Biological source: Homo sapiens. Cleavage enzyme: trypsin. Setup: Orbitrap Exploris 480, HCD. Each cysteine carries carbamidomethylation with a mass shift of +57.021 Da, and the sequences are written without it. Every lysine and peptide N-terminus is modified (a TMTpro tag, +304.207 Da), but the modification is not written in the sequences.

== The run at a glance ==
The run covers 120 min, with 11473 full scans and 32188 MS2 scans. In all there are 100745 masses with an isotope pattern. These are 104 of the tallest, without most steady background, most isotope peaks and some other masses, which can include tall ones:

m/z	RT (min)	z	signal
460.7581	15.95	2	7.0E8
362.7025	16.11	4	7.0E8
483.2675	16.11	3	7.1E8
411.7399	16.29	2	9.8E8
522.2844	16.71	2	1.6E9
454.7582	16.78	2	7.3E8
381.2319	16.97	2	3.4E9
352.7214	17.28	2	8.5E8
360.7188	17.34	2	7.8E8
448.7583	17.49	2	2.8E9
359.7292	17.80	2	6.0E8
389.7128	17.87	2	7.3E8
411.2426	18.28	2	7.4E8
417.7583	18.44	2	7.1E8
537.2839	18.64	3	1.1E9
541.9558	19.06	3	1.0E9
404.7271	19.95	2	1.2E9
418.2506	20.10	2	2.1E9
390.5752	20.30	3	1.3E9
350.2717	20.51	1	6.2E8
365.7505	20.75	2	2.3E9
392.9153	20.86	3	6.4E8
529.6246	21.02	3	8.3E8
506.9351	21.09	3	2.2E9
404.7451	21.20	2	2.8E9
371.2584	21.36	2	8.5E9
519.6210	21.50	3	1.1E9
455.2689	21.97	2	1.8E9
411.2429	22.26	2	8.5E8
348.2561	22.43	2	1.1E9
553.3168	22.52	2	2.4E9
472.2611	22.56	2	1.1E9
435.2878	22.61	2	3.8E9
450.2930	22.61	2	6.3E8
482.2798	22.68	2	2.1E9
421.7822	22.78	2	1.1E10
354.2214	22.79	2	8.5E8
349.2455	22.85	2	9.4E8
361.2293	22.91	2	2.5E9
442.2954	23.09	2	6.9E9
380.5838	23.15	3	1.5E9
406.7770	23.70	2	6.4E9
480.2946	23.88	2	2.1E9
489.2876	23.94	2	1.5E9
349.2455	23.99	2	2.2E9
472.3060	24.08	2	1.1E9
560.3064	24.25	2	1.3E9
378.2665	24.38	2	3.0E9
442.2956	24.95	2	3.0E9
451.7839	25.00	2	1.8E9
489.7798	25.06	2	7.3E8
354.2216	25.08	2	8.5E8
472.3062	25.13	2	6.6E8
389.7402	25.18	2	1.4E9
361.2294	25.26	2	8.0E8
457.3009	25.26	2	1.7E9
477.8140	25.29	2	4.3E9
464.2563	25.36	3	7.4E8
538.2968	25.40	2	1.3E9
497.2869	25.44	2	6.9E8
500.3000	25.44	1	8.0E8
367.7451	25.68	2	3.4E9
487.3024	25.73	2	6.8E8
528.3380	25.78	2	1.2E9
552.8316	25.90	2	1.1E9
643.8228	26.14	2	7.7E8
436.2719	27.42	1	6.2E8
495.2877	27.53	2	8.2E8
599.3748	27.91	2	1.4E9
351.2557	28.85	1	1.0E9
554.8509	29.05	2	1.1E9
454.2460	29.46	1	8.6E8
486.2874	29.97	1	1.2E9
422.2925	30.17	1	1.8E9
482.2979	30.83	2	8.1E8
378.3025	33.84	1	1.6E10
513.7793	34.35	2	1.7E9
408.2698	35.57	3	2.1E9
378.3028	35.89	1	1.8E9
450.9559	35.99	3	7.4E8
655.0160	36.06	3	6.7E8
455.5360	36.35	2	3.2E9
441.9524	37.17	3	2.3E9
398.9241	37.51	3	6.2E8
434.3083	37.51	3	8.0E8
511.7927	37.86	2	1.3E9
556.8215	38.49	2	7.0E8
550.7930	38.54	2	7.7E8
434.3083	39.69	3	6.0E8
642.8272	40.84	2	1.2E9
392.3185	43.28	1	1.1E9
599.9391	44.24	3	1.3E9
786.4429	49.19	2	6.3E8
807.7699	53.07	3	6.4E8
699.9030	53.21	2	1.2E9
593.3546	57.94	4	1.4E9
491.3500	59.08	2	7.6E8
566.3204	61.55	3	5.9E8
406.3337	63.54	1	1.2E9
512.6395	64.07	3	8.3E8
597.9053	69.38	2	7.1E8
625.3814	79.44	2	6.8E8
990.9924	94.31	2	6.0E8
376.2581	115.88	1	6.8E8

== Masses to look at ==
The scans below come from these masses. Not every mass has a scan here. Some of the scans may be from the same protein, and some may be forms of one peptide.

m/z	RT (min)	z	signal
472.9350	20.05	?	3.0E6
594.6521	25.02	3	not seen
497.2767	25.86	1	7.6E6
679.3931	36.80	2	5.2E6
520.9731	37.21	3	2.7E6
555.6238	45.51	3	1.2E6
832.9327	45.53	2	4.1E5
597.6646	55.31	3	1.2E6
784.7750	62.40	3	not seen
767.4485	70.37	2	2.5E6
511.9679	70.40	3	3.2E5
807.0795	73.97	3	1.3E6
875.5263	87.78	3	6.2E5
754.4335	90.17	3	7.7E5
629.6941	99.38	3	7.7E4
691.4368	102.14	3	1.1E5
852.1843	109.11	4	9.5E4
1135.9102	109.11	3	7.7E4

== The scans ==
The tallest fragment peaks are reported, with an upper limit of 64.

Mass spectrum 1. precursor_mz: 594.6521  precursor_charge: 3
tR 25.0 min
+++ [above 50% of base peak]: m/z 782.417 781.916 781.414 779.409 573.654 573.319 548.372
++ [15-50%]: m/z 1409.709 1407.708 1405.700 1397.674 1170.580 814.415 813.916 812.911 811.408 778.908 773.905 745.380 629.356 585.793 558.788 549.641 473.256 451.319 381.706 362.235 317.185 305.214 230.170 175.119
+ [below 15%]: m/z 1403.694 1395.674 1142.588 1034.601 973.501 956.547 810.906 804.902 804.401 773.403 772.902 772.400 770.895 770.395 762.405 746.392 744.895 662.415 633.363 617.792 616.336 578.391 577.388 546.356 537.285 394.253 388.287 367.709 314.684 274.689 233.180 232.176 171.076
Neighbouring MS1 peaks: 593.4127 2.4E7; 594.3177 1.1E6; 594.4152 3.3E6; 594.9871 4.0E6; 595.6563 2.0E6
ID: GRDEPNM[Oxidation]NPK
Est. probability: 99%
Other contenders: none close
Matched peaks: y2^2 = 274.689; tag ion = 305.214; b3^2 = 317.185; b1 = 362.235; b4^2 = 381.706; y1 = 451.319; y2 = 548.372; p-CH4SO^3 = 573.319; p-CH4SO^3 M+1 = 573.654; b3-NH3 = 616.336; b8^2 = 617.792; b3 = 633.363; y3 = 662.415; b4-NH3 = 745.380; b4 = 762.405; y6-CH4SO = 956.547; b6 = 973.501; b8-CH4SO = 1170.580; y9-NH3 = 1403.694

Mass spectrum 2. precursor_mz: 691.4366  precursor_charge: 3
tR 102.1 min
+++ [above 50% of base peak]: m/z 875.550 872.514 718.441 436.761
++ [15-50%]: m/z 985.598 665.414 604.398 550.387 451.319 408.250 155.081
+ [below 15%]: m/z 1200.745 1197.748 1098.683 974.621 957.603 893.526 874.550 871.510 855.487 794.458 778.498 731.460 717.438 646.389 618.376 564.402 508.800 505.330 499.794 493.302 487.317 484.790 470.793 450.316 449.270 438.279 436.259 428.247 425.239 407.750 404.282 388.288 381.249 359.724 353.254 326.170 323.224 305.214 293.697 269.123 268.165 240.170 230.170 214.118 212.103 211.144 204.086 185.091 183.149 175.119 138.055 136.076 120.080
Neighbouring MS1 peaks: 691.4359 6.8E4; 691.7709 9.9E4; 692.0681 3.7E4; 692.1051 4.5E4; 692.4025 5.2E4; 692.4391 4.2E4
ID: VTVNPGLLVPLDVK
Est. probability: 99%
Other contenders: none close
Matched peaks: internal PG = 155.081; internal PL-CO = 183.149; internal PL = 211.144; internal NP = 212.103; internal VN = 214.118; internal PGL = 268.165; internal NPG = 269.123; tag ion = 305.214; internal PLD = 326.170; internal PGLL = 381.249; b1 = 404.282; internal VPLD = 425.239; y5^2 = 438.279; y1 = 451.319; b2-H2O = 487.317; b2 = 505.330; y2 = 550.387; b3 = 604.398; y3 = 665.414; b4 = 718.441; y4 = 778.498; b6-NH3 = 855.487; b6 = 872.514; y5 = 875.550; a7 = 957.603; y6 = 974.621; b7 = 985.598; b8 = 1098.683; b9 = 1197.748

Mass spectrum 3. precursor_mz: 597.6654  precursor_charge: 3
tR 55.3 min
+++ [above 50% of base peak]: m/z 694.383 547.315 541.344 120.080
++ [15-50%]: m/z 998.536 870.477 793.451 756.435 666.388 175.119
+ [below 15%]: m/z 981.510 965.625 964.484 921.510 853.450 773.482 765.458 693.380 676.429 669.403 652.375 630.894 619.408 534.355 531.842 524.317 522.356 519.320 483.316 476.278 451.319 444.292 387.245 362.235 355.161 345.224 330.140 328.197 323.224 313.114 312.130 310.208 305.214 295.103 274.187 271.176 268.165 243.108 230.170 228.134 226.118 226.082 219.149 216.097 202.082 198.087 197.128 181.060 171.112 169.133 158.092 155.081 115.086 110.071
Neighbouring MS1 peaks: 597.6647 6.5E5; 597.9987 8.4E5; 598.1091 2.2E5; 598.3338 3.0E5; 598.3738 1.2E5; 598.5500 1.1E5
ID: GGGAFVQNSQPVAVR
Est. probability: 99%
Other contenders: none close
Matched peaks: immonium F = 120.080; y1-NH3 = 158.092; internal PV-CO = 169.133; internal VA = 171.112; y1 = 175.119; internal PV = 197.128; internal SQ-H2O = 198.087; internal NS = 202.082; internal SQ = 216.097; internal QP = 226.118; internal VQ = 228.134; internal QN = 243.108; internal PVA = 268.165; y5^2 = 271.176; y2 = 274.187; tag ion = 305.214; internal QNS-H2O = 312.130; y3-NH3 = 328.197; internal QNS = 330.140; y3 = 345.224; b1 = 362.235; y4 = 444.292; b3 = 476.278; a4 = 519.320; y5-NH3 = 524.317; y5 = 541.344; b4 = 547.315; y6-NH3 = 652.375; a5 = 666.388; y6 = 669.403; b5 = 694.383; y7 = 756.435; a6 = 765.458; b6 = 793.451; y8-NH3 = 853.450; y8 = 870.477; b7 = 921.510; y9-NH3 = 981.510; y9 = 998.536

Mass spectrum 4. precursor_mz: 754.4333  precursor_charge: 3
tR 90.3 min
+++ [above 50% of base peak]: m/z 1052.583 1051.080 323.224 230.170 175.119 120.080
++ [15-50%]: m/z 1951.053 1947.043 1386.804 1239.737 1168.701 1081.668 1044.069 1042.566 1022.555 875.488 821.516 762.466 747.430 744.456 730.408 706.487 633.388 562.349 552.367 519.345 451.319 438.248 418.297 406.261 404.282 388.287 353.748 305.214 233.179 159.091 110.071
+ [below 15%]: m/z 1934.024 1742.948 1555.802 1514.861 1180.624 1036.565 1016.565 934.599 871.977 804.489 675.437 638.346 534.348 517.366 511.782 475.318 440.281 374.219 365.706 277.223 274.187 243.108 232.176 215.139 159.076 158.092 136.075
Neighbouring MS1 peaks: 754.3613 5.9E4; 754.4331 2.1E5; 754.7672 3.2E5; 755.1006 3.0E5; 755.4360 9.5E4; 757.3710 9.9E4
ID: TLNNQFASFIDKVR
Est. probability: 99%
Other contenders: none close
Matched peaks: immonium F = 120.080; y1-NH3 = 158.092; internal AS = 159.076; y1 = 175.119; internal NQ = 243.108; y2 = 274.187; tag ion = 305.214; y3^2 = 353.748; b1 = 406.261; b2 = 519.345; b3 = 633.388; y3 = 706.487; b4-NH3 = 730.408; b4 = 747.430; y4-NH3 = 804.489; y4 = 821.516; y12^2 = 871.977; b5 = 875.488; y5 = 934.599; b6 = 1022.555; y6 = 1081.668; y7 = 1168.701; b8 = 1180.624; y8 = 1239.737; y9 = 1386.804; y10 = 1514.861; b11 = 1555.802; y12 = 1742.948

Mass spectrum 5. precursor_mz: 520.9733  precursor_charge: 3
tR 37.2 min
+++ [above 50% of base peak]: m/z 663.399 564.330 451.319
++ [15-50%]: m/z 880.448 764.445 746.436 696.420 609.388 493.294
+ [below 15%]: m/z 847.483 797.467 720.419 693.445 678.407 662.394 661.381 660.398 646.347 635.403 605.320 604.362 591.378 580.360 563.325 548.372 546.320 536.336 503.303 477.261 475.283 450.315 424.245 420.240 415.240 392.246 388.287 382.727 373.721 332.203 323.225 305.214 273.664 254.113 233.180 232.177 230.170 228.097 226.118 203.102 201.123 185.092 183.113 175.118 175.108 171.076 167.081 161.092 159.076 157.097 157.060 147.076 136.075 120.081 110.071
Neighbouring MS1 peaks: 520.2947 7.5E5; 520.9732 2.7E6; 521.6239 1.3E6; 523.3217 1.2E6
ID: STAVTTSSAK
Est. probability: 99%
Other contenders: none close
Matched peaks: internal SA = 159.076; internal TT-CO = 175.108; internal VT-H2O = 183.113; internal TT-H2O = 185.092; internal VT = 201.123; internal TT = 203.102; tag ion = 305.214; b1 = 392.246; y1 = 451.319; b2-H2O = 475.283; b2 = 493.294; a3 = 536.336; b3-H2O = 546.320; b3 = 564.330; y3-H2O = 591.378; y3 = 609.388; a4 = 635.403; b4 = 663.399; y4-H2O = 678.407; y4 = 696.420; b5-H2O = 746.436; b5 = 764.445; y5 = 797.467; b6-H2O = 847.483

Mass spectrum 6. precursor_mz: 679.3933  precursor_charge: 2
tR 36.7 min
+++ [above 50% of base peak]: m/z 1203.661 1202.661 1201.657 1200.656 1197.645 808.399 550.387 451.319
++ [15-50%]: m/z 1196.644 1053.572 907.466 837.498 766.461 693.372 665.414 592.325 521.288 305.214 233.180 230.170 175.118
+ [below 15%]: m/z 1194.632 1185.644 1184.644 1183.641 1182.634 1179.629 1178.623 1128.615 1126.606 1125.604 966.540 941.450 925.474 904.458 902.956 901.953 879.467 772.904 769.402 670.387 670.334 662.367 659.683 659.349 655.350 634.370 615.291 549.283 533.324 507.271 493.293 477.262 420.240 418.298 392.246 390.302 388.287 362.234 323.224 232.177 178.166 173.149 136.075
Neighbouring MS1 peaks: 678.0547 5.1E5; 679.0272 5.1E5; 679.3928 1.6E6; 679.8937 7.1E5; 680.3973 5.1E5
ID: SEATDVK
Est. probability: 99%
Other contenders: none close
Matched peaks: tag ion = 305.214; b1 = 392.246; y1 = 451.319; a2 = 493.293; b2 = 521.288; y2 = 550.387; b3 = 592.325; y3 = 665.414; p-H2O^2 = 670.387; b4 = 693.372; y4 = 766.461; b5 = 808.399; y5 = 837.498; a6 = 879.467; b6 = 907.466; y6 = 966.540

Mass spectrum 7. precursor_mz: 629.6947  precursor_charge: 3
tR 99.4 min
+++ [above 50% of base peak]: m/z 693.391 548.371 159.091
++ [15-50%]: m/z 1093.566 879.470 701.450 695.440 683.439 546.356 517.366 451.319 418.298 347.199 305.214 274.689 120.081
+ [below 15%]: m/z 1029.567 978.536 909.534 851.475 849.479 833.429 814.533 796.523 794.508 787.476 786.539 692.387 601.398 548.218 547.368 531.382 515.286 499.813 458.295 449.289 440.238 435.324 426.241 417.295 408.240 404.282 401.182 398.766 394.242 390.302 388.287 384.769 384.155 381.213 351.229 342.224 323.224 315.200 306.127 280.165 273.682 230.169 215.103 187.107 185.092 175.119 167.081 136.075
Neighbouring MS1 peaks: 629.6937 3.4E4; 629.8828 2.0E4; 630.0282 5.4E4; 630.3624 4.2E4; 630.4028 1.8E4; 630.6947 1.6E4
ID: LQM[Oxidation]WVDVFPK
Est. probability: 99%
Other contenders: none close
Matched peaks: immonium F = 120.081; immonium W = 159.091; internal VD-CO = 187.107; internal VD = 215.103; y2^2 = 274.689; tag ion = 305.214; a1 = 390.302; internal WVD = 401.182; b1 = 418.298; y1 = 451.319; b2 = 546.356; internal M[Oxidation]WVD = 548.218; y2 = 548.371; b3 = 693.391; y3 = 695.440; y4 = 794.508; a4 = 851.475; b4 = 879.470; y5 = 909.534; b5 = 978.536; b6-CH4SO = 1029.567; b6 = 1093.566

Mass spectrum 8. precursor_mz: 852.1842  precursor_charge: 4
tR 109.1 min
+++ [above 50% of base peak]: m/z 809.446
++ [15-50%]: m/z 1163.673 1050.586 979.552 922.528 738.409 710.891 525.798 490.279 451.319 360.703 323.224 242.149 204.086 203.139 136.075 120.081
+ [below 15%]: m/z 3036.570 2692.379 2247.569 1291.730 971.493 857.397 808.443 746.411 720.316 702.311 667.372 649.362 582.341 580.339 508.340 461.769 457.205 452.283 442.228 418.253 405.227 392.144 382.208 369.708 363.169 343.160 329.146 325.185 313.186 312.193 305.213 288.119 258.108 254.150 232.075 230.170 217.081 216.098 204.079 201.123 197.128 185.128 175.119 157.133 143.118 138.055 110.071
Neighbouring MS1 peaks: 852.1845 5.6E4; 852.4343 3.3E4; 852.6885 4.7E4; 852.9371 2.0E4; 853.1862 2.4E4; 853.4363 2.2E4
ID: FQSAAIGALQEASEAYLVGLFEDTNLCAI
Est. probability: 90%
Other contenders: none close
Matched peaks: immonium F = 120.081; immonium Y = 136.075; y2-H2O = 185.128; y2 = 203.139; internal CA-CO = 204.079; internal QS = 216.098; internal SE = 217.081; internal CA = 232.075; internal LQ = 242.149; internal QE = 258.108; internal EAS = 288.119; tag ion = 305.213; internal ALQ = 313.186; internal QEA = 329.146; y3 = 363.169; internal FED = 392.144; internal ALQE = 442.228; b1 = 452.283; b2 = 580.339; b3-H2O = 649.362; b3 = 667.372; b4 = 738.409; b5 = 809.446; b6 = 922.528; b7 = 979.552; b8 = 1050.586; b9 = 1163.673; b10 = 1291.730

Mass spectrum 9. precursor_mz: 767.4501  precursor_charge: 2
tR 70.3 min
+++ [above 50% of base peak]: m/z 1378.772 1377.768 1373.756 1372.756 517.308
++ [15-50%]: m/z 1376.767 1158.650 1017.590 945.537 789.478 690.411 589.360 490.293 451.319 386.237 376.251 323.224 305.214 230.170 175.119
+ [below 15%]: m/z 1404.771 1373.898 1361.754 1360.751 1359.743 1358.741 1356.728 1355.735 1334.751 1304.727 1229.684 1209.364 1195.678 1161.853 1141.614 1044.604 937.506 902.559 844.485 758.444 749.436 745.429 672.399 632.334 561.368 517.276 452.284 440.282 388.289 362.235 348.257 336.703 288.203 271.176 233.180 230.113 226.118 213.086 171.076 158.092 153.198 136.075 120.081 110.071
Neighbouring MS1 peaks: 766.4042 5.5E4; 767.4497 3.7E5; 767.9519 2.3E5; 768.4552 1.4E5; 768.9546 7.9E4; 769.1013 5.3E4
ID: ANVTVLDTQIR
Est. probability: 99%
Other contenders: none close
Matched peaks: y1-NH3 = 158.092; y1 = 175.119; y2-NH3 = 271.176; y2 = 288.203; tag ion = 305.214; a1 = 348.257; b1 = 376.251; b2 = 490.293; y4 = 517.308; a3 = 561.368; b3 = 589.360; y5 = 632.334; b4-H2O = 672.399; b4 = 690.411; p-H2O^2 = 758.444; b5 = 789.478; y7 = 844.485; b6 = 902.559; y8 = 945.537; b7 = 1017.590; y9 = 1044.604; y10-NH3 = 1141.614; y10 = 1158.650

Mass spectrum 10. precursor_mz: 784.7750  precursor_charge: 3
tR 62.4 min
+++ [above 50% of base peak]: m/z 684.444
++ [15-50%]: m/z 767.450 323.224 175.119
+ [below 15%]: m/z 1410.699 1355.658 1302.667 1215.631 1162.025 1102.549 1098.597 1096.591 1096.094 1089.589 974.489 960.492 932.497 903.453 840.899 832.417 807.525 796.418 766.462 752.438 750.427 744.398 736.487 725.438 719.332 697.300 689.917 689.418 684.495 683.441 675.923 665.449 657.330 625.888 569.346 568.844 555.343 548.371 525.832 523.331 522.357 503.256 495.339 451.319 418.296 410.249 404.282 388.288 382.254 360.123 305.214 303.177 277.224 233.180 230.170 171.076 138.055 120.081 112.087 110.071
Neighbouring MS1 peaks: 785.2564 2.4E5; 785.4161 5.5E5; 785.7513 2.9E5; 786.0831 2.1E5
ID: KQNASLQAAITDAEQR
Est. probability: 99%
Other contenders: none close
Matched peaks: immonium R-NH3 = 112.087; y1 = 175.119; y2 = 303.177; tag ion = 305.214; y4 = 503.256; b4^2 = 525.832; b5^2 = 569.346; b6^2 = 625.888; b7^2 = 689.917; y6 = 719.332; b8^2 = 725.438; b9-NH3^2 = 752.438; y7 = 832.417; y8 = 903.453; y9 = 974.489; y10 = 1102.549; y11 = 1215.631; y12 = 1302.667

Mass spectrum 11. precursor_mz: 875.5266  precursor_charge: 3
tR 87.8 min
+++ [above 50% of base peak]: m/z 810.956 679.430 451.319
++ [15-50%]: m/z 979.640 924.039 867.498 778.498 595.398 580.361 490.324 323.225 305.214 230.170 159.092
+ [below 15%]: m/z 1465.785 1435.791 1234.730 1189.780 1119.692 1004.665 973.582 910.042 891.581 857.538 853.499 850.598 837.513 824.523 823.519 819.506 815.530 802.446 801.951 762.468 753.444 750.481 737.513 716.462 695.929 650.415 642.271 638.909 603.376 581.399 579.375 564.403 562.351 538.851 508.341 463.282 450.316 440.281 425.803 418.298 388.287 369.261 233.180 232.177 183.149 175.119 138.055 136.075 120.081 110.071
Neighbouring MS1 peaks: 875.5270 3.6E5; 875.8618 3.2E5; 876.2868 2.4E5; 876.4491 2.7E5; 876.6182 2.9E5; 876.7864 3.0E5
ID: KLEPISNDDLLVVEK
Est. probability: 99%
Other contenders: none close
Matched peaks: tag ion = 305.214; b1^2 = 369.261; b2^2 = 425.803; y1 = 451.319; b3^2 = 490.324; b4^2 = 538.851; y2-H2O = 562.351; y2 = 580.361; b5^2 = 595.398; b6^2 = 638.909; internal PISNDD = 642.271; y3 = 679.430; b7^2 = 695.929; b1 = 737.513; b8^2 = 753.444; y4 = 778.498; b9-H2O^2 = 801.951; b9-NH3^2 = 802.446; b9^2 = 810.956; b2 = 850.598; b10^2 = 867.498; y5 = 891.581; b11^2 = 924.039; b12^2 = 973.582; b3 = 979.640; y6 = 1004.665; y7 = 1119.692; b5 = 1189.780; y8 = 1234.730; y10 = 1435.791

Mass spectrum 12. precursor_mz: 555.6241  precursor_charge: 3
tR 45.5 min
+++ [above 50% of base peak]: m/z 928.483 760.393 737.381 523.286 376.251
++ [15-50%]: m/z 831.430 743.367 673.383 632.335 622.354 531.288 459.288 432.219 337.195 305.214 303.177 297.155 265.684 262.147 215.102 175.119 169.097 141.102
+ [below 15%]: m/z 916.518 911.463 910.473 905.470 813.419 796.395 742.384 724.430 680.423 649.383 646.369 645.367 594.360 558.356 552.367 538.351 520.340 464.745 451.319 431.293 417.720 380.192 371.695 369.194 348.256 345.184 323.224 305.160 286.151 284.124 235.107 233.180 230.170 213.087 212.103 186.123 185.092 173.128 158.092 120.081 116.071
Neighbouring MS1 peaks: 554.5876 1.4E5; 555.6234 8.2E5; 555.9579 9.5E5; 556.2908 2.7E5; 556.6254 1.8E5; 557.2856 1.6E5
ID: AM[Oxidation]VDPAQTVEQR
Est. probability: 99%
Other contenders: none close
Matched peaks: internal PA-CO = 141.102; y1-NH3 = 158.092; internal PA = 169.097; y1 = 175.119; internal DP-CO = 185.092; internal DP = 213.087; internal VD = 215.102; internal DPA = 284.124; y2-NH3 = 286.151; internal PAQ = 297.155; y2 = 303.177; tag ion = 305.214; a1 = 348.256; y6-H2O^2 = 371.695; b1 = 376.251; y3 = 432.219; b2-CH4SO = 459.288; y8^2 = 464.745; b2 = 523.286; y4 = 531.288; b3-CH4SO = 558.356; a3 = 594.360; b3 = 622.354; y5 = 632.335; b4-CH4SO = 673.383; b4 = 737.381; y6-H2O = 742.384; y6-NH3 = 743.367; y6 = 760.393; y7-H2O = 813.419; y7 = 831.430; b6 = 905.470; y8-H2O = 910.473; y8-NH3 = 911.463; y8 = 928.483

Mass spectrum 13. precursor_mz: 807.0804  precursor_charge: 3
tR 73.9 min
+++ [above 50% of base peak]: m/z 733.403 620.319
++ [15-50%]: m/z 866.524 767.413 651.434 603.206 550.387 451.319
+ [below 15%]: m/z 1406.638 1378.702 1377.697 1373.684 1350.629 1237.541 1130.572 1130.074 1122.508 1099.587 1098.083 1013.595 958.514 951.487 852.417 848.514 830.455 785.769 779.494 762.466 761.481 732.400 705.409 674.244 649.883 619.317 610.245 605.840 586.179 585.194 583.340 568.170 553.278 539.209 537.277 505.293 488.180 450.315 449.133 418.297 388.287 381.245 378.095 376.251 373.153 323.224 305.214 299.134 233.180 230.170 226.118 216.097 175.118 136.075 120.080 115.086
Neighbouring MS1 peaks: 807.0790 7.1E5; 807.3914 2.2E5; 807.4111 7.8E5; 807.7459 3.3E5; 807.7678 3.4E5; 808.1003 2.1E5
ID: AEDIPQM[Oxidation]DDAFSQTVK
Est. probability: 99%
Other contenders: none close
Matched peaks: immonium F = 120.080; internal SQ = 216.097; internal PQ = 226.118; tag ion = 305.214; internal PQM[Oxidation] = 373.153; b1 = 376.251; internal M[Oxidation]DD = 378.095; y4-H2O^2 = 381.245; internal M[Oxidation]DDA = 449.133; y1 = 451.319; internal PQM[Oxidation]D = 488.180; b2 = 505.293; y2 = 550.387; internal PQM[Oxidation]DD = 603.206; b3 = 620.319; y3 = 651.434; internal PQM[Oxidation]DDA = 674.244; a4 = 705.409; b4 = 733.403; y4-H2O = 761.481; y4-NH3 = 762.466; y4 = 779.494; b5 = 830.455; y5-H2O = 848.514; y5 = 866.524; b6 = 958.514; y6 = 1013.595; b10 = 1406.638

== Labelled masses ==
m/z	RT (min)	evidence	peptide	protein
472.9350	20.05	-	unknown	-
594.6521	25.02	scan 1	GRDEPNM[Oxidation]NPK	MYOF (or a close relative)
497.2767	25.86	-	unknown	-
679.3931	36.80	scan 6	SEATDVK	MYOF
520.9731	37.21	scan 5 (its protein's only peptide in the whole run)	STAVTTSSAK	RALY (rests on one peptide)
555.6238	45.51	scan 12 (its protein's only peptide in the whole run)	AM[Oxidation]VDPAQTVEQR	CPT1A (rests on one peptide)
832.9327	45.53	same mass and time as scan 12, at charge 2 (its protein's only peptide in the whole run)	AM[Oxidation]VDPAQTVEQR	CPT1A (rests on one peptide)
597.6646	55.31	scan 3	GGGAFVQNSQPVAVR	KIF5B
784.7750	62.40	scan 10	KQNASLQAAITDAEQR	KRT78 (or a close relative), a contaminant
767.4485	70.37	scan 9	ANVTVLDTQIR	MYOF
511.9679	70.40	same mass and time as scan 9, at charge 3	ANVTVLDTQIR	MYOF
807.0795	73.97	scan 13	AEDIPQM[Oxidation]DDAFSQTVK	MYOF
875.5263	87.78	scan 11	KLEPISNDDLLVVEK	MYOF
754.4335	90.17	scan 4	TLNNQFASFIDKVR	KRT78 (or a close relative), a contaminant
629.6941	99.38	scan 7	LQM[Oxidation]WVDVFPK	MYOF
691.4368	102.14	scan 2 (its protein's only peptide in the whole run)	VTVNPGLLVPLDVK	KRT80 (or a close relative), a contaminant (rests on one peptide)
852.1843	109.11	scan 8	FQSAAIGALQEASEAYLVGLFEDTNLCAI	H3-3A
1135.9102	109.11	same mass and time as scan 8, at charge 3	FQSAAIGALQEASEAYLVGLFEDTNLCAI	H3-3A

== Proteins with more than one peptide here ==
- Scans 1, 6, 7, 9, 11 and 13: 6 peptides of Myoferlin (MYOF, Q9NZM1). These scans cover residues 367-382, 553-567, 713-723, 742-748, 1760-1769 and 1986-1995 of its 2061 residues. 1 of the peptides could also come from a close relative.
- Scans 4 and 10: 2 peptides of Keratin, type II cytoskeletal 78 (KRT78, Q8N1N4), a common contaminant. These scans cover residues 117-130 and 348-363 of its 520 residues.